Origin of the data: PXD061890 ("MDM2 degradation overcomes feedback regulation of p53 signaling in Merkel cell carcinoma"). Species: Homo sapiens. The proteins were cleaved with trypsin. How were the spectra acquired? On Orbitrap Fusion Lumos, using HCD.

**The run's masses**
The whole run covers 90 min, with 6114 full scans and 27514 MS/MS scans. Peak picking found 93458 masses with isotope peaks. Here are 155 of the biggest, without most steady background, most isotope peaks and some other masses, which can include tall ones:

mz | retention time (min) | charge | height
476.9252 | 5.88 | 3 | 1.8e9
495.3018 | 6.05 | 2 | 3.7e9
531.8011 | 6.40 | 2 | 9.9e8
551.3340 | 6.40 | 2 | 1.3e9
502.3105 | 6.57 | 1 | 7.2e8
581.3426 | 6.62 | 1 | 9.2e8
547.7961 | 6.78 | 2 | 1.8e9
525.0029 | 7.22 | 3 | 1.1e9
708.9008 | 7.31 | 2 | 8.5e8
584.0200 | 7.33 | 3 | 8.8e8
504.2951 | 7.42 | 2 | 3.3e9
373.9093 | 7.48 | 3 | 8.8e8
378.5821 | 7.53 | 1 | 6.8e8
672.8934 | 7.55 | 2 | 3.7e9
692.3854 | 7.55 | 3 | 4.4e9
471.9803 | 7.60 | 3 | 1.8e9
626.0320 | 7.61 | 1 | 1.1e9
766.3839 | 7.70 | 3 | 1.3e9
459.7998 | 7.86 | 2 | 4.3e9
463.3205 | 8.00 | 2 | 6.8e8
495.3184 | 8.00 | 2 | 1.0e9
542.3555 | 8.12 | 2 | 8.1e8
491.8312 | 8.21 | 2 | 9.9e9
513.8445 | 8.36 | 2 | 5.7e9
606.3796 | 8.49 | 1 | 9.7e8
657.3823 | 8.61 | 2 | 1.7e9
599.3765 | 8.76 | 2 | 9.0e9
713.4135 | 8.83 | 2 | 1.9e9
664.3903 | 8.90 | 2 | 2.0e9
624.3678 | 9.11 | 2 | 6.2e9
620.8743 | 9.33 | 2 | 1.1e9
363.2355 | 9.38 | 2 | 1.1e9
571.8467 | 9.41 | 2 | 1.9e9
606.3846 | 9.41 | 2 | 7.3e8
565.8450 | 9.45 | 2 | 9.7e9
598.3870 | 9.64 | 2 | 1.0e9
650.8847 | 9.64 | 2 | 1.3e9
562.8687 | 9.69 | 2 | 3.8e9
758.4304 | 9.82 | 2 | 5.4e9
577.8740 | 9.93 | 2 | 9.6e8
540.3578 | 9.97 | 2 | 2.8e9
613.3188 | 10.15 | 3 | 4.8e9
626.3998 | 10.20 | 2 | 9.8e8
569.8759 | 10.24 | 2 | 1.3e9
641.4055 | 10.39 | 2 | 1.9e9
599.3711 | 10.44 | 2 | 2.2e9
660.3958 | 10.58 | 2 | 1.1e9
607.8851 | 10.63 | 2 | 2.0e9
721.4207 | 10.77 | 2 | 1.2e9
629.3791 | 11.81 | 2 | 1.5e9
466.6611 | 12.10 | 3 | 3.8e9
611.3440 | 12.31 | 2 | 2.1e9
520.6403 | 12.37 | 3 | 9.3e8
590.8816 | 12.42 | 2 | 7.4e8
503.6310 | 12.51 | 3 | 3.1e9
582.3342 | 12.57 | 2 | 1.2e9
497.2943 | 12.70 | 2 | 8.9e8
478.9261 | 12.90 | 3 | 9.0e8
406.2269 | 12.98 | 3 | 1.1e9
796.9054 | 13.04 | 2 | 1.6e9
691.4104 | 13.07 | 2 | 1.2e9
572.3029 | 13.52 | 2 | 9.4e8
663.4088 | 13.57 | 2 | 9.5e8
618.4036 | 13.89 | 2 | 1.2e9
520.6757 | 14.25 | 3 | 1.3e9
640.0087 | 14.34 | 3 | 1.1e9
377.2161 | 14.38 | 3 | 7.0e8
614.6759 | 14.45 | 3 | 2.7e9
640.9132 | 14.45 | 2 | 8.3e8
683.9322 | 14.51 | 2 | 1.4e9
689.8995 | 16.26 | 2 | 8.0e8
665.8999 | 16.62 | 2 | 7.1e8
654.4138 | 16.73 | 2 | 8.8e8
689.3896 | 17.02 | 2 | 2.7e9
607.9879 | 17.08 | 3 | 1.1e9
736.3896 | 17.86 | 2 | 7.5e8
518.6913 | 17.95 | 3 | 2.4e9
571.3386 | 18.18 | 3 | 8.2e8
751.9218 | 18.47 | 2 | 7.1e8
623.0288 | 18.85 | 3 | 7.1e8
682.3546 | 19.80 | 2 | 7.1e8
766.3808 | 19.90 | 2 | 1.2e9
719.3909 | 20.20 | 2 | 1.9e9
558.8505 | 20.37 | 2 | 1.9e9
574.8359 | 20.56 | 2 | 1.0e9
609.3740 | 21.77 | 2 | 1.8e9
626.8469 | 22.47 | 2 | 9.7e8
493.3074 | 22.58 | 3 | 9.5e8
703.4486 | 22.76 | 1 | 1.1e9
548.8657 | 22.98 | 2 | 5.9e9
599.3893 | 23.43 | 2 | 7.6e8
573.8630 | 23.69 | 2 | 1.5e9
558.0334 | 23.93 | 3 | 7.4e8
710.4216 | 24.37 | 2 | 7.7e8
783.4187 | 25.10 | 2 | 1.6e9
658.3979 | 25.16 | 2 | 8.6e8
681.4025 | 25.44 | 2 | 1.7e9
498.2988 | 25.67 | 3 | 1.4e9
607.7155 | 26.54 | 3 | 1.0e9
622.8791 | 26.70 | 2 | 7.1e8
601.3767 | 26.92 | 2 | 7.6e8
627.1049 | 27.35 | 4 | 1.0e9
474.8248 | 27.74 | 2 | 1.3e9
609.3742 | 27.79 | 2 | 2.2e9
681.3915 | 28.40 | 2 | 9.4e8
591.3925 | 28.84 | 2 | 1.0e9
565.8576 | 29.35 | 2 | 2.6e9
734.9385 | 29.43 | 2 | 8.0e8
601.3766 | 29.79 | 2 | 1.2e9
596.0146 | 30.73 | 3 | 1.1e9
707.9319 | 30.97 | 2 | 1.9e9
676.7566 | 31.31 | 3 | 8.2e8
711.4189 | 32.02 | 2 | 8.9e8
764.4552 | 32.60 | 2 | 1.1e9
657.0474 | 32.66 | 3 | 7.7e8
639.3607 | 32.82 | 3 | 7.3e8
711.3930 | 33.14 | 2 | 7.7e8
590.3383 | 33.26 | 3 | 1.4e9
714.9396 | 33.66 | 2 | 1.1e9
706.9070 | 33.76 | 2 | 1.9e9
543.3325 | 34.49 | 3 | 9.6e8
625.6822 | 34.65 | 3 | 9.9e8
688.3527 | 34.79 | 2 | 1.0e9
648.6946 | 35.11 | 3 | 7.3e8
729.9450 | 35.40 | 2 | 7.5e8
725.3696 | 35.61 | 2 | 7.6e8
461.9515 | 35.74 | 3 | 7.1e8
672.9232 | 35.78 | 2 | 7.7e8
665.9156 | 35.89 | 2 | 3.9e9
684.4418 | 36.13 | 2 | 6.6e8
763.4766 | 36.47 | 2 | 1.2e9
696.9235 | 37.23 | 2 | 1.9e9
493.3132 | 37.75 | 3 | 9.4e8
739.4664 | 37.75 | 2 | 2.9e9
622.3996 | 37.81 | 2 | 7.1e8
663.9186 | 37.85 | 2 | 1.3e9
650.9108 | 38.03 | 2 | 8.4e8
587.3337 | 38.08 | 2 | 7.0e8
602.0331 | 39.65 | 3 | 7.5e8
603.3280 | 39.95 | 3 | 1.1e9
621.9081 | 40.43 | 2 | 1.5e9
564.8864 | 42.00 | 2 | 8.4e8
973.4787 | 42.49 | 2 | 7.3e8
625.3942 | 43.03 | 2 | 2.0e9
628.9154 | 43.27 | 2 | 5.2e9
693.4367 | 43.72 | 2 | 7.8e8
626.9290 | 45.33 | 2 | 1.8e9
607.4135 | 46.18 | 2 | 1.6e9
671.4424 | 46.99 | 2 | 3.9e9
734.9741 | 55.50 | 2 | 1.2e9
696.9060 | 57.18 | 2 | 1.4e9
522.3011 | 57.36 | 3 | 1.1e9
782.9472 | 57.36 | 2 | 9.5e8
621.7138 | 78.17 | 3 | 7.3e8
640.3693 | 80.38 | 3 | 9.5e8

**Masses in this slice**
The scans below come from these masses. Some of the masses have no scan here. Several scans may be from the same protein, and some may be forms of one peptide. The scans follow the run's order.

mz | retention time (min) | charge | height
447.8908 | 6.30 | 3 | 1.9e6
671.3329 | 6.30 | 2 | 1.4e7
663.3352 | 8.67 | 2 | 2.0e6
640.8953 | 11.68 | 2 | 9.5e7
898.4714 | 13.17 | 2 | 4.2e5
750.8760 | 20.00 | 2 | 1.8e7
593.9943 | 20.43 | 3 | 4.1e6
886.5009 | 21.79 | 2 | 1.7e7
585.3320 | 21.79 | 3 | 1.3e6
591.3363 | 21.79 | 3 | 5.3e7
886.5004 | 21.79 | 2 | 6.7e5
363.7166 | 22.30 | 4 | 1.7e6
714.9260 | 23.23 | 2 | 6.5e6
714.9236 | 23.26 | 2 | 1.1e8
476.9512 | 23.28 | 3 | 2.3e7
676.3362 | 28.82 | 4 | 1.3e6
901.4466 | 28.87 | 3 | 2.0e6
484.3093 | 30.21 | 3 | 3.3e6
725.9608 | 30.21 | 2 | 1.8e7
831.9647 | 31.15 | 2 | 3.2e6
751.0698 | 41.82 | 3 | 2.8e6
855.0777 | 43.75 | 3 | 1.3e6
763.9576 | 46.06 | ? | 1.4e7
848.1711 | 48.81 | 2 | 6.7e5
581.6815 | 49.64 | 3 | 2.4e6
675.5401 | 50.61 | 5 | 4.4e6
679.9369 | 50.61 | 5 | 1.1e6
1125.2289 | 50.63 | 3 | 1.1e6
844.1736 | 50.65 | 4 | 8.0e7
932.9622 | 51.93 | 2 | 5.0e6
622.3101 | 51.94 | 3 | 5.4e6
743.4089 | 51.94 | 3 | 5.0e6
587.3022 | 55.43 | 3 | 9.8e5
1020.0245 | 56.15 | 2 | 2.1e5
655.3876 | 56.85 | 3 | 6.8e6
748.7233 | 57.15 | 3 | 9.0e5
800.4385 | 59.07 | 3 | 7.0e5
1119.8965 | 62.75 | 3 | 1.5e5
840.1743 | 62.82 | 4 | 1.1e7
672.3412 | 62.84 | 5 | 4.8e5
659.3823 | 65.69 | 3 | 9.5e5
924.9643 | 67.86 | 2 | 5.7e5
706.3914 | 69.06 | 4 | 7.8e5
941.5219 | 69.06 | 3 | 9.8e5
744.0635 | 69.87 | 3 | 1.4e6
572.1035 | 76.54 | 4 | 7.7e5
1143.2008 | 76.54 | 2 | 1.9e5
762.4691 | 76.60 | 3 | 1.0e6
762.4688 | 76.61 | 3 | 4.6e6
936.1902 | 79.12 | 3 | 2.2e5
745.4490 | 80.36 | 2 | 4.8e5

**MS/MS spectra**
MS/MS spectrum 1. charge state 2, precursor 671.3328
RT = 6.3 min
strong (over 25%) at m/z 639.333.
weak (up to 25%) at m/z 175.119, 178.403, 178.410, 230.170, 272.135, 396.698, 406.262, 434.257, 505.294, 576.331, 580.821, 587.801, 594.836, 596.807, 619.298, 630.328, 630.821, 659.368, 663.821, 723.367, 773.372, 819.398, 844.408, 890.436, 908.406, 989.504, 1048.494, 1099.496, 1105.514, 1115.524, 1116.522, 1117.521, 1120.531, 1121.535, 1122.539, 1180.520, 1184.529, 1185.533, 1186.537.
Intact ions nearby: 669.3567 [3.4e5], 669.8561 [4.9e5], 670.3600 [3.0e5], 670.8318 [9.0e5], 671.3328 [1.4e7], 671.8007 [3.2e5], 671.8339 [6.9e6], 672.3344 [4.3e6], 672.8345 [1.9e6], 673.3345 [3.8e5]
Assignments:
175.119	y1
272.135	y2-NH3
406.262	a1
434.257	b1
505.294	b2
576.331	b3
619.298	y5
639.333	parent-CH4SO^2
659.368	b4-CH4SO
723.367	b4
773.372	y7-CH4SO
819.398	b5-CH4SO
844.408	y8-CH4SO
890.436	b6-CH4SO
908.406	y8
989.504	b7-CH4SO
First choice: (+304.21)-EAAM(+15.99)C(+57.02)AVNR
Est. probability: 90%
Could also be: none close
Source protein: Nuclear valosin-containing protein-like (NVL, O15381)

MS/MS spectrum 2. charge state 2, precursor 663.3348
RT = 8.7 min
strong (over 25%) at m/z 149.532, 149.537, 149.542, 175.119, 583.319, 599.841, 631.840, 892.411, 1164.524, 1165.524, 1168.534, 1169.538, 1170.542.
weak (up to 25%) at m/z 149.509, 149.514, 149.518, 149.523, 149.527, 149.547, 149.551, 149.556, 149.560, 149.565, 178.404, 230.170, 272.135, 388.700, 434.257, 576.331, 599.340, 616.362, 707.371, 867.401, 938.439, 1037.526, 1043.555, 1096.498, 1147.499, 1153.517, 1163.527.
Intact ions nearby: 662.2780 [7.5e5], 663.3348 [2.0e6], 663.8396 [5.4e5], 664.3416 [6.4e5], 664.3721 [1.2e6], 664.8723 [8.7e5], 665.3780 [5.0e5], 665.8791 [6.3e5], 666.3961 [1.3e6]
Compared with scan 1, the neutral mass is about 16.00 Da lighter. Shared peaks include that scan's b1, b3 and y1. Shifted by that mass: that scan's b4 to 707.371, y8 to 892.411.
Assignments:
175.119	y1
272.135	y2-NH3
434.257	b1
576.331	b3
707.371	b4
867.401	b5
892.411	y8
938.439	b6
First choice: (+304.21)-EAAMC(+57.02)AVNR
Est. probability: 90%
Could also be: none close
Source protein: Nuclear valosin-containing protein-like (NVL, O15381)

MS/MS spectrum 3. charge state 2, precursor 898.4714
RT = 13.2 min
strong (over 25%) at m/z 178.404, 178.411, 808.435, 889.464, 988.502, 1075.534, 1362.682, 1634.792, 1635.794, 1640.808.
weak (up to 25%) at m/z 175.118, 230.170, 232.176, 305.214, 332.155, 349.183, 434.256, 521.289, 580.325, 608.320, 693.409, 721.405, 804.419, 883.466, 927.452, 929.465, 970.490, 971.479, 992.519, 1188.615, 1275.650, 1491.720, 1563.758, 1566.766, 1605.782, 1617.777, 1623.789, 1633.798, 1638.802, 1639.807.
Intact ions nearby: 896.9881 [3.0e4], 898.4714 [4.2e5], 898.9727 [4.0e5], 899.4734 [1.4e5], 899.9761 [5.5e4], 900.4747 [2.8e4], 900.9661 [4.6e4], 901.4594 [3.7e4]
Assignments:
175.118	y1
305.214	whole tag
332.155	y3-NH3
349.183	y3
434.256	b1
521.289	b2
580.325	a3
608.320	b3
693.409	a4
721.405	b4
804.419	y8
808.435	b5
889.464	parent-H2O^2
970.490	y10-H2O
971.479	y10-NH3
988.502	y10
992.519	b7
1075.534	y11
1188.615	y12
1275.650	y13
1362.682	y14
First choice: (+304.21)-ESSLSPSPASSISSR
Est. probability: 99%
Could also be: none close
Source protein: Nuclear factor of activated T-cells, cytoplasmic 3 (NFATC3, Q12968)

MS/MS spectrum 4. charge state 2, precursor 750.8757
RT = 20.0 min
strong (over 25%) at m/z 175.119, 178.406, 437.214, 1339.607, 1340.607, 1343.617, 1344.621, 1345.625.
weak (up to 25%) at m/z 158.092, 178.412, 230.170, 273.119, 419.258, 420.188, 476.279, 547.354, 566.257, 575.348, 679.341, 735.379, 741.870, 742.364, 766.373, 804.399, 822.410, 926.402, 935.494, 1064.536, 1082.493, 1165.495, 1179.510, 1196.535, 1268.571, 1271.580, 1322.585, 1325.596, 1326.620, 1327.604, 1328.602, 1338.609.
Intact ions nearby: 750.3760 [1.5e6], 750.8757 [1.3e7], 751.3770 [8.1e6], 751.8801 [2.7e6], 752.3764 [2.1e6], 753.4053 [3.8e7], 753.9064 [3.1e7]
Assignments:
158.092	y1-NH3
175.119	y1
273.119	y2-NH3
419.258	b1
420.188	y3-NH3
437.214	y3
476.279	b2
547.354	a3
566.257	y4
575.348	b3
679.341	y5
735.379	b4
741.870	parent-H2O^2
742.364	parent-NH3^2
766.373	y6
804.399	b5-H2O
822.410	b5
926.402	y7
935.494	b6
1064.536	b7
1082.493	y9
1326.620	b9
First choice: (+304.21)-NGVC(+57.02)SLEFDR
Est. probability: 99%
Could also be: none close
Source protein: Dynein axonemal assembly factor 10 (DNAAF10, Q96MX6)

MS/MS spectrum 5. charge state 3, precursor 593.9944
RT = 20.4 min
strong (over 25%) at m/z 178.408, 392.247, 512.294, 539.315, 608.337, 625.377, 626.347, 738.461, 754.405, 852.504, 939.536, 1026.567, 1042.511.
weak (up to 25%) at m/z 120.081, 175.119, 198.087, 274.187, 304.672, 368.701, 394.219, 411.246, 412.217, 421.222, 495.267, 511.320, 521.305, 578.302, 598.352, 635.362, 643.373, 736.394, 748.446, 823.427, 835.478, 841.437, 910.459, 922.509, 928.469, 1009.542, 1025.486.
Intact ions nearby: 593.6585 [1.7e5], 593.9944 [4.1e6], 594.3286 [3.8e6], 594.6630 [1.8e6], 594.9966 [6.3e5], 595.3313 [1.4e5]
Assignments:
120.081	immonium F
175.119	y1
274.187	y2
392.247	b1
394.219	y3-NH3
411.246	y3
495.267	y4-NH3
511.320	a2
512.294	y4
521.305	b2-H2O
539.315	b2
598.352	a3
608.337	b3-H2O
625.377	y5
626.347	b3
736.394	b4-H2O
738.461	y6
754.405	b4
823.427	b5-H2O
835.478	y7-NH3
841.437	b5
852.504	y7
910.459	b6-H2O
922.509	y8-NH3
928.469	b6
939.536	y8
1009.542	y9-NH3
1025.486	b7-NH3
1026.567	y9
1042.511	b7
First choice: (+304.21)-SFSQSSNLITHVR
Est. probability: 99%
Could also be: none close
Source protein: Zinc finger protein 629 (ZNF629, Q9UEG4)

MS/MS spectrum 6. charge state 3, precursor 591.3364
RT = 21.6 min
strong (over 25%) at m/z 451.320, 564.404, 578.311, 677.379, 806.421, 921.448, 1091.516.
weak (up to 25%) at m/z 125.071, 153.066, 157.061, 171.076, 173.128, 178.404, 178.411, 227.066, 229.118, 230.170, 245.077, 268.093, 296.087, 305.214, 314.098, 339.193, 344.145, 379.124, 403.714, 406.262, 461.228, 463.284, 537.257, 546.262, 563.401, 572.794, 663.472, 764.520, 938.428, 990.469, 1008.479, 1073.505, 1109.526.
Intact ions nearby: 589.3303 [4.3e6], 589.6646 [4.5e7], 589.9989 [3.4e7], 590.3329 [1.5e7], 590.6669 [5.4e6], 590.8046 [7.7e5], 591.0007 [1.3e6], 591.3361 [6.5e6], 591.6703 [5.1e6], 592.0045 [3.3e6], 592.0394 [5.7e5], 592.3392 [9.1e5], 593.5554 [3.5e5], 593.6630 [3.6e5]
Assignments:
227.066	internal ED-H2O
229.118	internal VE
245.077	internal ED
305.214	whole tag
344.145	internal DVE
406.262	b1
451.320	y1
463.284	b2
564.404	y2
578.311	b3
663.472	y3
677.379	b4
764.520	y4
806.421	b5
921.448	b6
990.469	b7-H2O
1008.479	b7
1091.516	b8-H2O
1109.526	b8
First choice: (+304.21)-TGDVEDSTVLK(+304.21)
Est. probability: 99%
Could also be: none close
Source protein: FAS-associated factor 1 (FAF1, Q9UNN5)

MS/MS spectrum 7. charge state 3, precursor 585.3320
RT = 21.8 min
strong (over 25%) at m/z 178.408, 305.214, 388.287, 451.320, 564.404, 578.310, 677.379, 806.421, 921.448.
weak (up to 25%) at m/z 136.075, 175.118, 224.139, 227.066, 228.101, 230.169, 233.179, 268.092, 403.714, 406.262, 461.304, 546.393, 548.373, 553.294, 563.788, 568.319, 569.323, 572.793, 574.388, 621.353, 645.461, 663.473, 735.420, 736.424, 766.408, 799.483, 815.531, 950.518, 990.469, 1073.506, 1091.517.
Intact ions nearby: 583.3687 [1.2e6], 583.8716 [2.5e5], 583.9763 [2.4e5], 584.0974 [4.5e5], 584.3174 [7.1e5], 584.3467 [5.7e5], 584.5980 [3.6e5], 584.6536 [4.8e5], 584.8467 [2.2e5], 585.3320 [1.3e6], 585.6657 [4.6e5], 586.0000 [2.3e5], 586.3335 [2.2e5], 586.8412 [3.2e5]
Assignments:
305.214	whole tag
406.262	b1
451.320	y1
546.393	y2-H2O
564.404	y2
578.310	b3
645.461	y3-H2O
663.473	y3
677.379	b4
806.421	b5
815.531	y5-H2O
921.448	b6
990.469	b7-H2O
1073.506	b8-H2O
1091.517	b8
First choice: (+304.21)-TGDVEDST(-18.01)VLK(+304.21)
Est. probability: 45%
Could also be: (+304.21)-TGDVEDS(-18.01)TVLK(+304.21) 40%
Source protein: FAS-associated factor 1 (FAF1, Q9UNN5)

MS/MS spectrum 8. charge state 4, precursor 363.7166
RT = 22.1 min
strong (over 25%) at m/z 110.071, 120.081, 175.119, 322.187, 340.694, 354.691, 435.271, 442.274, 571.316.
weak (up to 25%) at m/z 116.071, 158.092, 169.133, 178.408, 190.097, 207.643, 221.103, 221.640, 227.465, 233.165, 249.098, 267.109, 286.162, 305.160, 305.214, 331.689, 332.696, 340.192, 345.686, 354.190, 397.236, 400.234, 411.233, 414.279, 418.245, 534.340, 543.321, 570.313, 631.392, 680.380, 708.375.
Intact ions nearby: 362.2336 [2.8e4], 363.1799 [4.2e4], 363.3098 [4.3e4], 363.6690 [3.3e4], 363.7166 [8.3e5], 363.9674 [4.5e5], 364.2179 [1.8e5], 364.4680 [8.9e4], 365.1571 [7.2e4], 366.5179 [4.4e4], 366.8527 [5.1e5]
Assignments:
110.071	immonium H
120.081	immonium F
158.092	y1-NH3
175.119	y1
221.640	b1^2
249.098	internal EH-H2O
267.109	internal EH
286.162	b2^2
305.160	y2-NH3
305.214	whole tag
322.187	y2
345.686	b3-H2O^2
354.691	b3^2
411.233	b4^2
414.279	a1
418.245	y3-NH3
435.271	y3
442.274	b1
534.340	y4
543.321	a2
571.316	b2
631.392	y5
680.380	a3
708.375	b3
First choice: (+304.21)-HEHLPVLFR
Est. probability: 99%
Could also be: none close
Source protein: Beta-1,4-galactosyltransferase 5 (B4GALT5, O43286)

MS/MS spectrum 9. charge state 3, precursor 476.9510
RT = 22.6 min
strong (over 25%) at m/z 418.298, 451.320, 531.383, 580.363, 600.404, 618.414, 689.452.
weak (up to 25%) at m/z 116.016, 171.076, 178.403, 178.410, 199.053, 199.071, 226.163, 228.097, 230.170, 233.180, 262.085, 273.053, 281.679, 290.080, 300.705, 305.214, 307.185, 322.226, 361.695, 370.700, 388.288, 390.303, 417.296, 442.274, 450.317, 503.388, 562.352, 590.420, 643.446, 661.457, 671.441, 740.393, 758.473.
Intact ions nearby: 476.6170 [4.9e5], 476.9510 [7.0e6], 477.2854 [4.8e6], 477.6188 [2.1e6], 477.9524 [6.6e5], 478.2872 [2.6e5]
Assignments:
226.163	y1^2
262.085	internal C(+57.02)E-CO
281.679	y2-H2O^2
290.080	internal C(+57.02)E
305.214	whole tag
361.695	y3-H2O^2
370.700	y3^2
390.303	a1
418.298	b1
451.320	y1
503.388	a2
531.383	b2
562.352	y2-H2O
580.363	y2
590.420	a3
600.404	b3-H2O
618.414	b3
661.457	a4
671.441	b4-H2O
689.452	b4
740.393	y3
First choice: (+304.21)-ILSAC(+57.02)EK(+304.21)
Est. probability: 99%
Could also be: none close
Source protein: Coatomer subunit alpha (COPA, P53621)

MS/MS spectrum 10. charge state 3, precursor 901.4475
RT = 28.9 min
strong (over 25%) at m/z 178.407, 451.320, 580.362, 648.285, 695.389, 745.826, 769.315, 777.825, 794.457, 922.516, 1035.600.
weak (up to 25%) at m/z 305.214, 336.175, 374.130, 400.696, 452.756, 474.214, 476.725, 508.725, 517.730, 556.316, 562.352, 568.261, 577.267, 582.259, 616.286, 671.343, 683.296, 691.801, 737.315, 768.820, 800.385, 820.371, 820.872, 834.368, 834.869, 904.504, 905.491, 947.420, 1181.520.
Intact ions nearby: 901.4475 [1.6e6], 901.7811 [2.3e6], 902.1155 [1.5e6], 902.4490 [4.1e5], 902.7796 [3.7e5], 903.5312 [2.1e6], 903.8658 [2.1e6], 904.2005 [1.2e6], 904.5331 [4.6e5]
Assignments:
305.214	whole tag
336.175	b3^2
374.130	internal NSGD
400.696	b4^2
451.320	y1
452.756	y5-H2O^2
474.214	b5^2
508.725	b6-H2O^2
517.730	b6^2
556.316	b2
562.352	y2-H2O
580.362	y2
582.259	b7-H2O^2
648.285	b8^2
671.343	b3
691.801	b9^2
695.389	y3
768.820	b11-H2O^2
769.315	b11-NH3^2
777.825	b11^2
794.457	y4
800.385	b4
834.368	b12^2
834.869	b12^2 isotope
904.504	y5-H2O
905.491	y5-NH3
922.516	y5
947.420	b5
1035.600	y6
1181.520	b7
First choice: (+304.21)-NHDEM(+15.99)SFNSGDIIQVDEK(+304.21)
Est. probability: 99%
Could also be: none close
Source protein: Intersectin-2 (ITSN2, Q9NZM3)

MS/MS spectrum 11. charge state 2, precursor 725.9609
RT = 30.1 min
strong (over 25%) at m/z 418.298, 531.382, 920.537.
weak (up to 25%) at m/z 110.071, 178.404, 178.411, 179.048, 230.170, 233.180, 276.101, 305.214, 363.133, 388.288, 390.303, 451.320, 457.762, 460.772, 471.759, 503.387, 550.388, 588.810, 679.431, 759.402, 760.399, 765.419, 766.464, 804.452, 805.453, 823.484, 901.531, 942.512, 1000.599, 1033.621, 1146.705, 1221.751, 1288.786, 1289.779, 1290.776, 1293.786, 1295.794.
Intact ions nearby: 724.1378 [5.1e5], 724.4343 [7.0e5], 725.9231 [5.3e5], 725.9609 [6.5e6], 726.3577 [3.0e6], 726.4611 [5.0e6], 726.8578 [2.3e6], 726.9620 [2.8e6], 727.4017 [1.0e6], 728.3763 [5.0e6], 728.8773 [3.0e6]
Assignments:
305.214	whole tag
390.303	a1
418.298	b1
451.320	y1
460.772	y6^2
503.387	a2
531.382	b2
550.388	y2
679.431	y3
766.464	y4
823.484	y5
901.531	b6
920.537	y6
1000.599	b7
1033.621	y7
First choice: (+304.21)-IIPGSEVK(+304.21)
Est. probability: 99%
Could also be: none close
Source protein: Intersectin-2 (ITSN2, Q9NZM3)

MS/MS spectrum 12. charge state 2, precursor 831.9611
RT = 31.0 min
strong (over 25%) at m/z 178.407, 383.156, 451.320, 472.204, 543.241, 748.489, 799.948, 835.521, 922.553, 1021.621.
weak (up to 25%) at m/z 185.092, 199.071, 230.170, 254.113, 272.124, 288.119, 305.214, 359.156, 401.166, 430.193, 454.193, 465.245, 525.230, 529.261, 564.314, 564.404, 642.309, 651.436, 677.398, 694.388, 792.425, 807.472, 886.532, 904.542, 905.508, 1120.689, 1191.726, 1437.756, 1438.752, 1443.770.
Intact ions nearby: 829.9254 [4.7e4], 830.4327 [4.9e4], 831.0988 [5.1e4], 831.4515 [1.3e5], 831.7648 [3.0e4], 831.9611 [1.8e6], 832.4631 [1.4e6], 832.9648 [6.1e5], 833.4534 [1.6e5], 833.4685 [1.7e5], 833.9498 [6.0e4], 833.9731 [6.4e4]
Assignments:
185.092	b2
254.113	b3-H2O
272.124	b3
288.119	internal ASE
305.214	whole tag
359.156	internal ASEA
383.156	b4-H2O
401.166	b4
451.320	y1
454.193	b5-H2O
472.204	b5
525.230	b6-H2O
543.241	b6
564.404	y2
642.309	b7
651.436	y3
748.489	y4
835.521	y5
904.542	y6-H2O
922.553	y6
1021.621	y7
1120.689	y8
1191.726	y9
First choice: (+42.01)-AASEAAVVSSPSLK(+304.21)
Est. probability: 90%
Could also be: none close
Source protein: Pseudouridylate synthase TRUB1 (TRUB1, Q8WWH5)

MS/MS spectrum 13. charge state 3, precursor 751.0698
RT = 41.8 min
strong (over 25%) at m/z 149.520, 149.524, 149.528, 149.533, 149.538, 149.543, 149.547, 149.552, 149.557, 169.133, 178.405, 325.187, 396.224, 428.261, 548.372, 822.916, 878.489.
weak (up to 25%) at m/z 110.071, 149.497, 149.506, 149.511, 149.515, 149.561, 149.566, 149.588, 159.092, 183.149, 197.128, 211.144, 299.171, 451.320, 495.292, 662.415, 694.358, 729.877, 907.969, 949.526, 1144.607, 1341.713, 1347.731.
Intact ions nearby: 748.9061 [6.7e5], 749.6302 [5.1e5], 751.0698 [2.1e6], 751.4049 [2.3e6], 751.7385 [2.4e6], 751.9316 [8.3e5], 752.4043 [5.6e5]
Assignments:
110.071	immonium H
159.092	immonium W
183.149	a2
211.144	b2
299.171	internal VQA
325.187	internal PVQ
396.224	internal PVQA
451.320	y1
495.292	internal PVQAV
548.372	y2
662.415	y3
878.489	y5
949.526	y6
First choice: IPVQAVWAGWGHASENPK(+304.21)
Est. probability: 90%
Could also be: none close
Source protein: Acetyl-CoA carboxylase 1 (ACACA, Q13085) (or a close relative)

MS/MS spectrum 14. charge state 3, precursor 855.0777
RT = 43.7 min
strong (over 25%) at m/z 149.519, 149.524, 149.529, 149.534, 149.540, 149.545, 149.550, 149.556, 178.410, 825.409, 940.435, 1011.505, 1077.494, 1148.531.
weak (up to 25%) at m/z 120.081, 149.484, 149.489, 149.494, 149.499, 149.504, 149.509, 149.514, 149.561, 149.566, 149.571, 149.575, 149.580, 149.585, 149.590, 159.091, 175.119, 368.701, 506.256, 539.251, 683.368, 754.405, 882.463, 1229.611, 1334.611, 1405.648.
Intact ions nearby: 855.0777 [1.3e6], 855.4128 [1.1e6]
Assignments:
120.081	immonium F
159.091	immonium W
175.119	y1
539.251	y9^2
683.368	b4
754.405	b5
825.409	y7
882.463	b6
940.435	y8
1011.505	b7
1077.494	y9
1148.531	y10
1229.611	b9
1334.611	y11
1405.648	y12
First choice: (+304.21)-SFGSAQEFAWAHDSSEYAIR
Est. probability: 99%
Could also be: none close
Source protein: Coatomer subunit beta' (COPB2, P35606)

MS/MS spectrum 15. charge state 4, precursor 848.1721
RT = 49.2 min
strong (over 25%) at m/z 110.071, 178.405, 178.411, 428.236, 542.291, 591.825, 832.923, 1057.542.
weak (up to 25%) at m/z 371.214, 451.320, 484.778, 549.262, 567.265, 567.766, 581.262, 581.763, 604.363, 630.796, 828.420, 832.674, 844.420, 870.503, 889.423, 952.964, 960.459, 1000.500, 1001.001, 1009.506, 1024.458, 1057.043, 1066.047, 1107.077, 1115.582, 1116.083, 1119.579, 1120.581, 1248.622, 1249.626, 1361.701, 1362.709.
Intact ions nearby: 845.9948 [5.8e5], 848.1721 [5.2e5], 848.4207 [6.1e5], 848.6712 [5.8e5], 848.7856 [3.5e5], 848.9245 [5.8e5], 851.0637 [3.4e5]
Assignments: -
First choice: unknown

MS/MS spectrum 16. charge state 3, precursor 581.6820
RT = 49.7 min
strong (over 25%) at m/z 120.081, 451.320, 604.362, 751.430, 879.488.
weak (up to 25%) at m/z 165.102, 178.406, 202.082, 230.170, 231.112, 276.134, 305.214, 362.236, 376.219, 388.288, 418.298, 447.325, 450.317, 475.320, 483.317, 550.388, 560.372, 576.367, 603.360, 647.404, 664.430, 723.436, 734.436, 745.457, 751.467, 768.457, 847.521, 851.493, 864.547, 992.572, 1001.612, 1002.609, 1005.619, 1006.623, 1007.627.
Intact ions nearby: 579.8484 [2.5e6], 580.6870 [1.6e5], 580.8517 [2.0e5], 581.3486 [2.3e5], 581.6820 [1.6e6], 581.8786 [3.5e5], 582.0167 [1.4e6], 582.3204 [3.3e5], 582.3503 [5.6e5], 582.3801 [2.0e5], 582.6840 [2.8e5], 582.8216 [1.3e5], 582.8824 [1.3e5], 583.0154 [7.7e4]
Assignments:
120.081	immonium F
202.082	internal SN
276.134	internal FQ
305.214	whole tag
362.236	b1
447.325	a2
451.320	y1
475.320	b2
550.388	y2
576.367	a3
604.362	b3
647.404	y3-NH3
664.430	y3
723.436	a4
734.436	y4-NH3
751.430	b4
751.467	y4
847.521	y5-NH3
851.493	a5
864.547	y5
879.488	b5
992.572	b6
First choice: (+304.21)-GLEFQISNVK(+304.21)
Est. probability: 99%
Could also be: none close
Source protein: Nuclear valosin-containing protein-like (NVL, O15381)

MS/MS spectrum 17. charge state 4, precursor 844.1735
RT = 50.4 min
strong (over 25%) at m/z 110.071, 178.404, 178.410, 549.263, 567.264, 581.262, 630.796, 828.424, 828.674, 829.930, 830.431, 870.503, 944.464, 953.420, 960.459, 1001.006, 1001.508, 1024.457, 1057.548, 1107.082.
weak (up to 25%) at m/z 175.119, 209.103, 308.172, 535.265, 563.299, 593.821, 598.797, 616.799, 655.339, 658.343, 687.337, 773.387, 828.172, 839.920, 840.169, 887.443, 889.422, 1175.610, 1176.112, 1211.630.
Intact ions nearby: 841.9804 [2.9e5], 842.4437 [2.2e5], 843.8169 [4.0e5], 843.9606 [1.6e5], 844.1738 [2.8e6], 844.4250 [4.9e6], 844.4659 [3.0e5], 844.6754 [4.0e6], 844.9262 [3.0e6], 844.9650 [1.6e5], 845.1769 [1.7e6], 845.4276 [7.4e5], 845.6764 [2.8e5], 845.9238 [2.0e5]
Assignments:
110.071	immonium H
175.119	y1
209.103	internal AH
308.172	internal AHV
563.299	b2
581.262	b7^2
593.821	y10^2
630.796	b8^2
658.343	y11^2
687.337	b9^2
773.387	y13^2
828.172	parent-CH4SO^4
828.424	parent-CH4SO^4 isotope
828.674	parent-CH4SO^4 2nd isotope
829.930	y14^2
830.431	y14^2 isotope
839.920	parent-NH3^4
840.169	parent-NH3^4 isotope
870.503	y8
887.443	y15^2
889.422	b5-CH4SO
944.464	y16^2
953.420	b5
960.459	b6-CH4SO
1001.006	y17^2
1001.508	y17^2 isotope
1024.457	b6
1057.548	y18^2
1107.082	y19^2
1175.610	y20^2
1176.112	y20^2 isotope
First choice: (+304.21)-EEM(+15.99)QDAHVILNDITEEC(+57.02)RPPSSLITR
Est. probability: 99%
Could also be: none close
Source protein: Integrin-linked kinase-associated serine/threonine phosphatase 2C (ILKAP, Q9H0C8)

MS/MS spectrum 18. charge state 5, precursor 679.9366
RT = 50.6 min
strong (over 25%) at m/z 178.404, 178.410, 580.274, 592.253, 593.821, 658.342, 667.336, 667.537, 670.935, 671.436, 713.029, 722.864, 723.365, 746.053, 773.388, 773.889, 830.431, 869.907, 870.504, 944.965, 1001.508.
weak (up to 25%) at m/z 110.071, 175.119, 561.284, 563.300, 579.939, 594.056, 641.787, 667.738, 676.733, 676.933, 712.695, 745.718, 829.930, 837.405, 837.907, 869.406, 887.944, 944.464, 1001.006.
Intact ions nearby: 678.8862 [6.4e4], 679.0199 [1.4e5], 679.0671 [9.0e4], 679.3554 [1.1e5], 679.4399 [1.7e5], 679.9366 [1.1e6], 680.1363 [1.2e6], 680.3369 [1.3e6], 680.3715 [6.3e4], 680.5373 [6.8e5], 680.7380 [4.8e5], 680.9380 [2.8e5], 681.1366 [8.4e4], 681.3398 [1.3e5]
Assignments:
110.071	immonium H
175.119	y1
563.300	b2
592.253	b7^2
593.821	y10^2
641.787	b8^2
658.342	y11^2
722.864	y12^2
723.365	y12^2 isotope
773.388	y13^2
773.889	y13^2 isotope
829.930	y14^2
830.431	y14^2 isotope
869.406	b12^2
869.907	b12^2 isotope
870.504	y8
944.464	y16^2
944.965	y16^2 isotope
1001.006	y17^2
1001.508	y17^2 isotope
First choice: (+304.21)-EEM(+15.99)QDAHVILNDITEEC(+57.02)RPPSSLITR + a sodium ion in place of a proton (+21.982 Da) (site open)
Est. probability: 40%
Could also be: none close
Source protein: Integrin-linked kinase-associated serine/threonine phosphatase 2C (ILKAP, Q9H0C8), if the peptide is right

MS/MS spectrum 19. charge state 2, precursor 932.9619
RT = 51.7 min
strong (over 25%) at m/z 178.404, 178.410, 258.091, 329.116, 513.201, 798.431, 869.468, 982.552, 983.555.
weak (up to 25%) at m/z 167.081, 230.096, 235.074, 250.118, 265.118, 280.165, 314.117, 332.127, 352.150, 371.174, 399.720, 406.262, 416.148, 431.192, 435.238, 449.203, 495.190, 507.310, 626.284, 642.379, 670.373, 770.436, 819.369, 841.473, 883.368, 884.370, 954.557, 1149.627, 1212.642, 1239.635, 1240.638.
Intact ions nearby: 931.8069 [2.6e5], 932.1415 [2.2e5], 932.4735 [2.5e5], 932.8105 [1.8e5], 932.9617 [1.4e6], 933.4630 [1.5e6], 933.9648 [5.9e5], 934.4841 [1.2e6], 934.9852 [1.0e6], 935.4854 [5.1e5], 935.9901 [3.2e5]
Assignments:
230.096	internal PC(+57.02)-CO
235.074	internal SM(+15.99)
258.091	internal PC(+57.02)
265.118	y2-CH4SO
314.117	internal PSM(+15.99)-H2O
329.116	y2
332.127	internal PSM(+15.99)
352.150	y3-CH4SO
371.174	internal LPC(+57.02)
406.262	b1
416.148	y3
449.203	y4-CH4SO
495.190	y4-H2O
507.310	b2
513.201	y4
626.284	y5
642.379	a3
670.373	b3
770.436	a4
798.431	b4
819.369	y7-CH4SO
841.473	a5
869.468	b5
883.368	y7
884.370	y7 isotope
954.557	a6
982.552	b6
983.555	b6 isotope
1239.635	b8
First choice: (+304.21)-TTYQALPC(+57.02)LPSM(+15.99)Y
Est. probability: 99%
Could also be: none close
Source protein: Coatomer subunit alpha (COPA, P53621)

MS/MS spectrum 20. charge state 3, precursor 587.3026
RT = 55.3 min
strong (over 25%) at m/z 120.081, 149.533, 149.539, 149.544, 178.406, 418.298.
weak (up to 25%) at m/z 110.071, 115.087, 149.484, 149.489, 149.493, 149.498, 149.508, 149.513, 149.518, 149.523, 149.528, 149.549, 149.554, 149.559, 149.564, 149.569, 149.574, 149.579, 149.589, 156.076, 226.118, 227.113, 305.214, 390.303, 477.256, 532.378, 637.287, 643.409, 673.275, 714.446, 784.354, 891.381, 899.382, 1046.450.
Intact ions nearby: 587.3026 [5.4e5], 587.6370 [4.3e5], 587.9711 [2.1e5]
Assignments:
110.071	immonium H
120.081	immonium F
156.076	y1
227.113	y2
305.214	whole tag
390.303	a1
418.298	b1
477.256	y4
637.287	y5
643.409	b3
714.446	b4
784.354	y6
899.382	y7
1046.450	y8
First choice: (+304.21)-LPQAFDFC(+57.02)HLAH
Est. probability: 99%
Could also be: none close
Source protein: Nuclear valosin-containing protein-like (NVL, O15381)

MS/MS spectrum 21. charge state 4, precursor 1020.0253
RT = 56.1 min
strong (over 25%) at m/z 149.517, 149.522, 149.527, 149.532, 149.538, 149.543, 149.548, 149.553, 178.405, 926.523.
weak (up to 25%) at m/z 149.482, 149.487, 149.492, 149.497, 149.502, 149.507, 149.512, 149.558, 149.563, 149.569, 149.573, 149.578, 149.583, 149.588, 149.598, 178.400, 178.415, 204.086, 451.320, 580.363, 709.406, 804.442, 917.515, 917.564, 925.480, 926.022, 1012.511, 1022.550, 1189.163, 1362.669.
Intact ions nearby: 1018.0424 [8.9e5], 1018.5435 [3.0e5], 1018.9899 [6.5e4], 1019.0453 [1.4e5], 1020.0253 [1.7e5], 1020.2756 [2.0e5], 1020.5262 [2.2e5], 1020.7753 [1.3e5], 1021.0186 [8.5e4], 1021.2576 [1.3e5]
Assignments:
451.320	y1
580.363	y2
709.406	y3
804.442	b4
925.480	y5
926.022	b11^2
926.523	b11^2 isotope
1012.511	y6
First choice: (+304.21)-QEELLGELDSK(+304.21)PDTVIAN(+0.98)GEDTTSSEEEK(+304.21)
Est. probability: 85%
Could also be: (+304.21)-QEELLGELDSK(+304.21)PDTVIANGEDTTSSEEEK(+304.21) at M+1 5%
Source protein: Unconventional prefoldin RPB5 interactor 1 (URI1, O94763)

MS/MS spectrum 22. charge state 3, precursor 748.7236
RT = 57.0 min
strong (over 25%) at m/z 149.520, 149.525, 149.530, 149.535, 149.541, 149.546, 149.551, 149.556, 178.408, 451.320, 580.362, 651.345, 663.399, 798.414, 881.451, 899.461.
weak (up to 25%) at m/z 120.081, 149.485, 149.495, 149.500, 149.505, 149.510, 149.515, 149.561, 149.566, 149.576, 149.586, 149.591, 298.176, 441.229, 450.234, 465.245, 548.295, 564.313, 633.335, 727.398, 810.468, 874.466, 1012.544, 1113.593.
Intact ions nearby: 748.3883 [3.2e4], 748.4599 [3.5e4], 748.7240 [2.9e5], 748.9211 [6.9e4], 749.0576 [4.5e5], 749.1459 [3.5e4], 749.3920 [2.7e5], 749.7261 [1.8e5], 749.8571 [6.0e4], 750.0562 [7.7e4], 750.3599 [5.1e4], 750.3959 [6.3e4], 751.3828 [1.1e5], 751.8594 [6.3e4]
Assignments:
120.081	immonium F
451.320	y1
465.245	b1
564.313	b2
580.362	y2
633.335	b3-H2O
651.345	b3
663.399	y3-CH4SO
727.398	y3
798.414	b4
810.468	y4-CH4SO
874.466	y4
881.451	b5-H2O
899.461	b5
1012.544	b6
1113.593	b7
First choice: (+304.21)-C(+57.02)VSFTLTEQFM(+15.99)EK(+304.21)
Est. probability: 99%
Could also be: none close
Source protein: Claudin domain-containing protein 1 (CLDND1, Q9NY35)

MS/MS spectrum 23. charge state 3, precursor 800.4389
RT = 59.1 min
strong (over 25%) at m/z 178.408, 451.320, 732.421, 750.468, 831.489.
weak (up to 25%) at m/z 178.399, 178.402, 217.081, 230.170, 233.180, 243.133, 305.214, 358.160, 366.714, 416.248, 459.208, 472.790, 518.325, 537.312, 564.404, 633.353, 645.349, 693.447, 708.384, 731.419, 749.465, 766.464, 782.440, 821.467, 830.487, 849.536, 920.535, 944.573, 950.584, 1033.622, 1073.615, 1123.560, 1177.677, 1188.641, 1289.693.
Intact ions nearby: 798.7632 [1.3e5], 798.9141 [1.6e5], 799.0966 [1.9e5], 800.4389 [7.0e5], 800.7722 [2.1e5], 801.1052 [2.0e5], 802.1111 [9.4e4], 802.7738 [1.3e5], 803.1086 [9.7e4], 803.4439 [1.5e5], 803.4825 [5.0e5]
Assignments:
217.081	internal DT
243.133	internal LE
305.214	whole tag
358.160	internal LED
451.320	y1
459.208	internal LEDT
518.325	b2
564.404	y2
633.353	b3
693.447	y3
732.421	b4
750.468	y4
831.489	b5
849.536	y5
944.573	b6
950.584	y6
1073.615	b7
1188.641	b8
1289.693	b9
First choice: (+304.21)-NVDVVLEDTC(+57.02)TVGEIK(+304.21)
Est. probability: 99%
Could also be: none close
Source protein: FAS-associated factor 1 (FAF1, Q9UNN5)

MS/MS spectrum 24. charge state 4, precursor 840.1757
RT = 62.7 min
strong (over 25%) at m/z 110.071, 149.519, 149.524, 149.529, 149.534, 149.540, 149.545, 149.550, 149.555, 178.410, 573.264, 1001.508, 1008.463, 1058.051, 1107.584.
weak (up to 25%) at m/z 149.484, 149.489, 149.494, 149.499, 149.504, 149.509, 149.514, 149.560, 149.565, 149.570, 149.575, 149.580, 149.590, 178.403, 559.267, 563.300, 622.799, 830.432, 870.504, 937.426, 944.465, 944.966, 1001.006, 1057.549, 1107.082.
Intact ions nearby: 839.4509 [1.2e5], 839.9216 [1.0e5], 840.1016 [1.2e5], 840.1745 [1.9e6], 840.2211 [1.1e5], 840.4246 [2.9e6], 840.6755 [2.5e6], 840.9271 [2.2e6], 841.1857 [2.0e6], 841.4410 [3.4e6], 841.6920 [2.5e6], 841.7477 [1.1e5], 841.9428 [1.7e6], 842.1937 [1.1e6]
Relative to scan 17, this peptide measures about 15.99 Da lighter. The peaks in common include that scan's b2, y8, y16^2, y17^2, y18^2 and y19^2. Moved by the same mass, divided by the ion's charge: that scan's b5 to 937.426, b6 to 1008.463, b7^2 to 573.264, b8^2 to 622.799.
Assignments:
110.071	immonium H
563.300	b2
573.264	b7^2
622.799	b8^2
870.504	y8
937.426	b5
944.465	y16^2
944.966	y16^2 isotope
1001.006	y17^2
1001.508	y17^2 isotope
1008.463	b6
1057.549	y18^2
1058.051	y18^2 isotope
1107.082	y19^2
First choice: (+304.21)-EEMQDAHVILNDITEEC(+57.02)RPPSSLITR
Est. probability: 90%
Could also be: none close
Source protein: Integrin-linked kinase-associated serine/threonine phosphatase 2C (ILKAP, Q9H0C8)

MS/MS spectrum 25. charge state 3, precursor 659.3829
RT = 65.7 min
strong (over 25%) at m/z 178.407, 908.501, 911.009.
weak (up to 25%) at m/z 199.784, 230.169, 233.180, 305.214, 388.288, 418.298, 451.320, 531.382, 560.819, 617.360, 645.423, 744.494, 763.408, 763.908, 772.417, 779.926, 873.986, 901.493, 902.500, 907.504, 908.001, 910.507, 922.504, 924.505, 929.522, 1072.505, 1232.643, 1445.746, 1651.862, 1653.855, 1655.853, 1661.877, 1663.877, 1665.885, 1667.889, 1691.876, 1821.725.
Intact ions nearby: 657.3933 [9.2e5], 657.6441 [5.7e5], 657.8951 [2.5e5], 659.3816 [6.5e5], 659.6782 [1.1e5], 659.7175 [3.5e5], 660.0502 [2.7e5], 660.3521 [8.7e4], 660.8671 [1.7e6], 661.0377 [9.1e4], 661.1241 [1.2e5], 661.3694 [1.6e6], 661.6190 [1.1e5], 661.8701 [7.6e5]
Assignments:
305.214	whole tag
418.298	b1
451.320	y1
531.382	b2
645.423	b3
744.494	b4
779.926	y10^2
1232.643	y7
1445.746	y9
First choice: (+304.21)-ILNVPQELYEK(+304.21) and a sodium ion in place of a proton (+21.982 Da), position not fixed by the fragments
Est. probability: 40%
Could also be: none close
Source protein: Acetyl-CoA carboxylase 1 (ACACA, Q13085), if the peptide is right

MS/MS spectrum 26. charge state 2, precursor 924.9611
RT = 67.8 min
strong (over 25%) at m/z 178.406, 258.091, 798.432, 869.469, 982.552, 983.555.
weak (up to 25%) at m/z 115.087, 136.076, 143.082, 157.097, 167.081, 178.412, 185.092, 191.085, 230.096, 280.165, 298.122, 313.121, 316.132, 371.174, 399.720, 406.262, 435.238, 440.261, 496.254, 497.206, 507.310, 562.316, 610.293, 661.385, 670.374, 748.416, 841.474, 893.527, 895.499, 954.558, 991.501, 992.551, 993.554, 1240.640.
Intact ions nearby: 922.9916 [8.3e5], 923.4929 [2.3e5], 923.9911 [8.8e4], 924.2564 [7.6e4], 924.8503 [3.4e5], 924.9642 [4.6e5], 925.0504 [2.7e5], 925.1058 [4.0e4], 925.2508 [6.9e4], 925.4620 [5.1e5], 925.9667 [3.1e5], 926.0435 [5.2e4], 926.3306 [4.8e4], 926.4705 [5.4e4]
Against scan 19, the neutral mass is about 16.00 Da lighter. Shared peaks include that scan's b1, b2, b3, b4, b5 and b6. Moved by the same mass: scan 19's y2 to 313.121, y4 to 497.206, y5 to 610.293.
Assignments:
136.076	immonium Y
298.122	internal PSM-H2O
313.121	y2
316.132	internal PSM
371.174	internal LPC(+57.02)
406.262	b1
497.206	y4
507.310	b2
610.293	y5
670.374	b3
798.432	b4
841.474	a5
869.469	b5
954.558	a6
982.552	b6
983.555	b6 isotope
First choice: (+304.21)-TTYQALPC(+57.02)LPSMY
Est. probability: 99%
Could also be: none close
Source protein: Coatomer subunit alpha (COPA, P53621)

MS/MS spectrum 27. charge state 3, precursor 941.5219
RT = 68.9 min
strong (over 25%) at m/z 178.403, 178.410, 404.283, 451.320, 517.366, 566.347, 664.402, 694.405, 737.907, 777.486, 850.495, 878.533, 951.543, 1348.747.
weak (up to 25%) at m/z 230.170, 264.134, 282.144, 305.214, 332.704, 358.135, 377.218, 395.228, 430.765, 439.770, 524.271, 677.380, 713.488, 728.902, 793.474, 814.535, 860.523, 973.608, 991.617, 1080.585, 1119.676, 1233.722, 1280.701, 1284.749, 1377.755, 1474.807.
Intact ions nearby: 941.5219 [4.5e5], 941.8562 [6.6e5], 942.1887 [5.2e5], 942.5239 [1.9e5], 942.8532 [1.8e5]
Assignments:
264.134	internal PPS-H2O
282.144	internal PPS
305.214	whole tag
358.135	internal QND
395.228	internal PPSL
404.283	b1
451.320	y1
517.366	b2
524.271	internal PPSLE
566.347	y2
664.402	b3
677.380	y3-NH3
694.405	y3
713.488	b4-CH4SO
728.902	y11-H2O^2
737.907	y11^2
777.486	b4
793.474	y4
814.535	b5-CH4SO
850.495	y5
860.523	b5-H2O
878.533	b5
951.543	y6
973.608	b6-H2O
991.617	b6
1080.585	y7
1119.676	b7
1233.722	b8
1280.701	y9
1284.749	b9-CH4SO
1348.747	b9
1377.755	y10
1474.807	y11
First choice: (+304.21)-VLM(+15.99)LTLQNDPPSLETGVQDK(+304.21)
Est. probability: 99%
Could also be: none close
Source protein: Serine/threonine-protein kinase OSR1 (OXSR1, O95747)

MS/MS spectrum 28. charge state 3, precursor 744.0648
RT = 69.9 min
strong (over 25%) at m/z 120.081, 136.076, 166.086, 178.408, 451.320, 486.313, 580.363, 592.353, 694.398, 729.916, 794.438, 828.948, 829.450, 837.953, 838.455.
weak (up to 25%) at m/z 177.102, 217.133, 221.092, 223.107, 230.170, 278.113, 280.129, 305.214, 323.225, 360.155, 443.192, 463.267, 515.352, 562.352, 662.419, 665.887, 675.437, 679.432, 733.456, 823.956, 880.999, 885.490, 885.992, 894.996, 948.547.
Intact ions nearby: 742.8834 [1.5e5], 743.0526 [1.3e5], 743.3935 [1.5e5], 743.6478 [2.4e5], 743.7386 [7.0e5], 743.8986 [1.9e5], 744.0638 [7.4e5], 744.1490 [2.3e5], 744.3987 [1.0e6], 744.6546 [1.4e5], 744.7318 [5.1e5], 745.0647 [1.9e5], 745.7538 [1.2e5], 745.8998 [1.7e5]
Assignments:
120.081	immonium F
136.076	immonium Y
166.086	y1
221.092	internal YG
223.107	y2
278.113	internal YGG
280.129	y3
305.214	whole tag
360.155	internal PDF
443.192	y4
486.313	b3^2
592.353	b5^2
665.887	b6^2
694.398	b7^2
729.916	b8^2
794.438	b9^2
828.948	b10-H2O^2
829.450	b10-H2O^2 isotope
837.953	b10^2
838.455	b10^2 isotope
885.490	b11-H2O^2
885.992	b11-H2O^2 isotope
First choice: (+304.21)-SFK(+304.21)PDFGAESIYGGF
Est. probability: 99%
Could also be: none close
Source protein: Coatomer subunit beta' (COPB2, P35606)

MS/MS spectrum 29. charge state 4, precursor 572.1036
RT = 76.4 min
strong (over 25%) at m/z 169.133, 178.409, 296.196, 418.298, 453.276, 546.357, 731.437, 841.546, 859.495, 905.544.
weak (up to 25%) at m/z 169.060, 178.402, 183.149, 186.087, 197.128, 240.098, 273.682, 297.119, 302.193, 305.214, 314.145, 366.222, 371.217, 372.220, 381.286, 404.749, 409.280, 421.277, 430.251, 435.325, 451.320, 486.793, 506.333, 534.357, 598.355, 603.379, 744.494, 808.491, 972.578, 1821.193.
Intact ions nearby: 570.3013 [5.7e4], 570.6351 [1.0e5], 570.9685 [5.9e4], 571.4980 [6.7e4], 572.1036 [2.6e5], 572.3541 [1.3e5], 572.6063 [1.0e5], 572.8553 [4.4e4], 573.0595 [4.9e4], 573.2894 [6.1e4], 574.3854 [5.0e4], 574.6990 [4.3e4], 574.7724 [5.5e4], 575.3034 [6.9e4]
Assignments:
169.133	internal PV-CO
186.087	internal QG
197.128	internal PV
296.196	internal PVV
305.214	whole tag
314.145	internal QGQ
404.749	y4^2
409.280	internal LPVV
418.298	b1
421.277	y5-CH4SO^2
451.320	y1
453.276	y5^2
506.333	internal PVVLP
534.357	y2-CH4SO
546.357	b2
598.355	y2
603.379	b3
731.437	b4
744.494	y4-CH4SO
808.491	y4
841.546	y5-CH4SO
859.495	b5
905.544	y5
972.578	b6
First choice: (+304.21)-LQGQQLPVVLPPIM(+15.99)K(+304.21)
Est. probability: 99%
Could also be: none close
Source protein: Intersectin-2 (ITSN2, Q9NZM3)

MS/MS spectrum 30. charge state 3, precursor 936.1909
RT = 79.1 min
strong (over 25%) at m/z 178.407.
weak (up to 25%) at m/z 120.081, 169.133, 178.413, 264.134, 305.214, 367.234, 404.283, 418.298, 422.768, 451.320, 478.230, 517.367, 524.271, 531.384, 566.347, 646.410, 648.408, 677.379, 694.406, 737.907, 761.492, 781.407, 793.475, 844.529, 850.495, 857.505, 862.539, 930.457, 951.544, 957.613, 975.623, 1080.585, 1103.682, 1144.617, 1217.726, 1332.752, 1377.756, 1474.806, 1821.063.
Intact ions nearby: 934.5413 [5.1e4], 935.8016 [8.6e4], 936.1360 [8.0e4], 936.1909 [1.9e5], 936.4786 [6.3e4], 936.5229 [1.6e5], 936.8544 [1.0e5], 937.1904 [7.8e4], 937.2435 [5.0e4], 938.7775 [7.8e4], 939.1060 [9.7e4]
Compared with scan 27, this peptide measures about 15.99 Da lighter. Recurring here: that scan's y3, y4, y5, y6, y7, y10, y11 and y11^2. Moved by the same mass: scan 27's b3 to 648.408, b4 to 761.492, b5 to 862.539, b6 to 975.623, b7 to 1103.682.
Assignments:
305.214	whole tag
404.283	b1
451.320	y1
517.367	b2
524.271	internal PPSLE
566.347	y2
648.408	b3
677.379	y3-NH3
694.406	y3
737.907	y11^2
761.492	b4
793.475	y4
844.529	b5-H2O
850.495	y5
862.539	b5
951.544	y6
957.613	b6-H2O
975.623	b6
1080.585	y7
1103.682	b7
1217.726	b8
1332.752	b9
1377.756	y10
1474.806	y11
First choice: (+304.21)-VLMLTLQNDPPSLETGVQDK(+304.21)
Est. probability: 99%
Could also be: none close
Source protein: Serine/threonine-protein kinase OSR1 (OXSR1, O95747)

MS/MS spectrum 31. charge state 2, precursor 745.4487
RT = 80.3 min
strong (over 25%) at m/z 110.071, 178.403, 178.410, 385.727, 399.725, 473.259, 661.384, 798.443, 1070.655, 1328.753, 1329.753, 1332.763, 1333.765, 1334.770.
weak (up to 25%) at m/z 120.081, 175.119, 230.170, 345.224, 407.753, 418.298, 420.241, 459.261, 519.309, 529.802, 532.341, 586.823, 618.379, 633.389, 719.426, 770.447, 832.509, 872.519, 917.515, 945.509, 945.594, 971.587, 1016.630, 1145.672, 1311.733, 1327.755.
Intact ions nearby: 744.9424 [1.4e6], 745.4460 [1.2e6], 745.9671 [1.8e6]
Assignments:
175.119	y1
345.224	y3
420.241	b1
519.309	b2
618.379	b3
719.426	b4
832.509	b5
872.519	y8
945.594	b6
971.587	y9
1016.630	b7
1070.655	y10
1145.672	b8
First choice: (+304.21)-DVVTLLAEGLR
Est. probability: 99%
Could also be: none close
Source protein: Branched-chain alpha-ketoacid dehydrogenase kinase (BCKDK, O14874)

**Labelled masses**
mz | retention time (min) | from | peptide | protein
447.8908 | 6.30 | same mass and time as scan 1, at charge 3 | (+304.21)-EAAM(+15.99)C(+57.02)AVNR | NVL
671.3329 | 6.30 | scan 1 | (+304.21)-EAAM(+15.99)C(+57.02)AVNR | NVL
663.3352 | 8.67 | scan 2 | (+304.21)-EAAMC(+57.02)AVNR | NVL
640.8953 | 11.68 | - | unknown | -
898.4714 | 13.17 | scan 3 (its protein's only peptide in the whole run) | (+304.21)-ESSLSPSPASSISSR | NFATC3 (rests on one peptide)
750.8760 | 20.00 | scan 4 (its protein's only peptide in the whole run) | (+304.21)-NGVC(+57.02)SLEFDR | DNAAF10 (rests on one peptide)
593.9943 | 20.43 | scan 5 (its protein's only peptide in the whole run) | (+304.21)-SFSQSSNLITHVR | ZNF629 (rests on one peptide)
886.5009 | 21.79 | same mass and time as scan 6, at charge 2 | (+304.21)-TGDVEDSTVLK(+304.21) | FAF1
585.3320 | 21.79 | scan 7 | (+304.21)-TGDVEDST(-18.01)VLK(+304.21) (site uncertain) | FAF1
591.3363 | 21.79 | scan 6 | (+304.21)-TGDVEDSTVLK(+304.21) | FAF1
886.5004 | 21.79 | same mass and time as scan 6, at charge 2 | (+304.21)-TGDVEDSTVLK(+304.21) | FAF1
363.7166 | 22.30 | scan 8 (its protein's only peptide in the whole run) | (+304.21)-HEHLPVLFR | B4GALT5 (rests on one peptide)
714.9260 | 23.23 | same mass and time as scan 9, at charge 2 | (+304.21)-ILSAC(+57.02)EK(+304.21) | COPA
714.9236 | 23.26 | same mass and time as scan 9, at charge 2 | (+304.21)-ILSAC(+57.02)EK(+304.21) | COPA
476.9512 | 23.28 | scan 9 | (+304.21)-ILSAC(+57.02)EK(+304.21) | COPA
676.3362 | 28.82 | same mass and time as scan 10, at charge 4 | (+304.21)-NHDEM(+15.99)SFNSGDIIQVDEK(+304.21) | ITSN2
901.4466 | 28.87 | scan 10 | (+304.21)-NHDEM(+15.99)SFNSGDIIQVDEK(+304.21) | ITSN2
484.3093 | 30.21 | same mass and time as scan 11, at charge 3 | (+304.21)-IIPGSEVK(+304.21) | ITSN2
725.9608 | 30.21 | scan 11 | (+304.21)-IIPGSEVK(+304.21) | ITSN2
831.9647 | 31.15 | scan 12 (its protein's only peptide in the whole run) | (+42.01)-AASEAAVVSSPSLK(+304.21) | TRUB1 (rests on one peptide)
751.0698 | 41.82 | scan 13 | IPVQAVWAGWGHASENPK(+304.21) | ACACA (or a close relative)
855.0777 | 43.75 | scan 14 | (+304.21)-SFGSAQEFAWAHDSSEYAIR | COPB2
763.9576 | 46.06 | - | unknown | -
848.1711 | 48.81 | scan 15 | unknown | -
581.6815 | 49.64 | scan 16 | (+304.21)-GLEFQISNVK(+304.21) | NVL
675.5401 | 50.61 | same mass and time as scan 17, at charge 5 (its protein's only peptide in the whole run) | (+304.21)-EEM(+15.99)QDAHVILNDITEEC(+57.02)RPPSSLITR | ILKAP (rests on one peptide)
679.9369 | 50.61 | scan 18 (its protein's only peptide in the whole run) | (+304.21)-EEM(+15.99)QDAHVILNDITEEC(+57.02)RPPSSLITR + a sodium ion in place of a proton (+21.982 Da) (site open) (only a guess) | ILKAP, if the peptide is right (rests on one peptide)
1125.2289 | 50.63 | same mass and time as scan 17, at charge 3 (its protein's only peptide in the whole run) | (+304.21)-EEM(+15.99)QDAHVILNDITEEC(+57.02)RPPSSLITR | ILKAP (rests on one peptide)
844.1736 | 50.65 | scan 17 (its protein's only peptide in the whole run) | (+304.21)-EEM(+15.99)QDAHVILNDITEEC(+57.02)RPPSSLITR | ILKAP (rests on one peptide)
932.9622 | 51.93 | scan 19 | (+304.21)-TTYQALPC(+57.02)LPSM(+15.99)Y | COPA
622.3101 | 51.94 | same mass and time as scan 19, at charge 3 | (+304.21)-TTYQALPC(+57.02)LPSM(+15.99)Y | COPA
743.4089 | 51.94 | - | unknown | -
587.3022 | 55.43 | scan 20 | (+304.21)-LPQAFDFC(+57.02)HLAH | NVL
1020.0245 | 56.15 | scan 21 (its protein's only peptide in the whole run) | (+304.21)-QEELLGELDSK(+304.21)PDTVIAN(+0.98)GEDTTSSEEEK(+304.21) | URI1 (rests on one peptide)
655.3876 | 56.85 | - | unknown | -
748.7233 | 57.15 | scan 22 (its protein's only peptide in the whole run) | (+304.21)-C(+57.02)VSFTLTEQFM(+15.99)EK(+304.21) | CLDND1 (rests on one peptide)
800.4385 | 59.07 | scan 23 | (+304.21)-NVDVVLEDTC(+57.02)TVGEIK(+304.21) | FAF1
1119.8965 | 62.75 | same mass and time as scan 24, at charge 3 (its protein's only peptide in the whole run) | (+304.21)-EEMQDAHVILNDITEEC(+57.02)RPPSSLITR | ILKAP (rests on one peptide)
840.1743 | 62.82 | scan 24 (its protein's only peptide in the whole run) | (+304.21)-EEMQDAHVILNDITEEC(+57.02)RPPSSLITR | ILKAP (rests on one peptide)
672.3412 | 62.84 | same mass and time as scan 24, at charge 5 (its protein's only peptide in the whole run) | (+304.21)-EEMQDAHVILNDITEEC(+57.02)RPPSSLITR | ILKAP (rests on one peptide)
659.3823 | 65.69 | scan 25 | (+304.21)-ILNVPQELYEK(+304.21), carrying a sodium ion in place of a proton (+21.982 Da) at an undetermined site (only a guess) | ACACA, if the peptide is right
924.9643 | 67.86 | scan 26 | (+304.21)-TTYQALPC(+57.02)LPSMY | COPA
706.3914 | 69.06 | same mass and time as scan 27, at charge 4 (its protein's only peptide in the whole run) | (+304.21)-VLM(+15.99)LTLQNDPPSLETGVQDK(+304.21) | OXSR1 (rests on one peptide)
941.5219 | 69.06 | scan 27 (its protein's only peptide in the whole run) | (+304.21)-VLM(+15.99)LTLQNDPPSLETGVQDK(+304.21) | OXSR1 (rests on one peptide)
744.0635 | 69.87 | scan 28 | (+304.21)-SFK(+304.21)PDFGAESIYGGF | COPB2
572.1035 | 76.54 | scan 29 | (+304.21)-LQGQQLPVVLPPIM(+15.99)K(+304.21) | ITSN2
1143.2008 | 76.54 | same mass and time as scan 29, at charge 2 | (+304.21)-LQGQQLPVVLPPIM(+15.99)K(+304.21) | ITSN2
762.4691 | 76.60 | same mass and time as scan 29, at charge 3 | (+304.21)-LQGQQLPVVLPPIM(+15.99)K(+304.21) | ITSN2
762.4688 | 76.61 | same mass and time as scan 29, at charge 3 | (+304.21)-LQGQQLPVVLPPIM(+15.99)K(+304.21) | ITSN2
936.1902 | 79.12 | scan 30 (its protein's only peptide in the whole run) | (+304.21)-VLMLTLQNDPPSLETGVQDK(+304.21) | OXSR1 (rests on one peptide)
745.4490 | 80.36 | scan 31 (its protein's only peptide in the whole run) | (+304.21)-DVVTLLAEGLR | BCKDK (rests on one peptide)

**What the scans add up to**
- Scans 1, 2, 16 and 20: 3 peptides of Nuclear valosin-containing protein-like (NVL, O15381). These scans cover residues 254-263, 453-464 and 480-488 of its 856 residues.
- Scans 6, 7 and 23: 2 peptides of FAS-associated factor 1 (FAF1, Q9UNN5). These scans cover residues 111-126 and 147-157 of its 650 residues.
- Scans 9, 19 and 26: 2 peptides of Coatomer subunit alpha (COPA, P53621). These scans cover residues 968-980 and 1144-1150 of its 1224 residues.
- Scans 10, 11 and 29: 3 peptides of Intersectin-2 (ITSN2, Q9NZM3). These scans cover residues 90-104, 772-789 and 953-960 of its 1697 residues.
- Scans 14 and 28: 2 peptides of Coatomer subunit beta' (COPB2, P35606). These scans cover residues 387-406 and 423-437 of its 906 residues.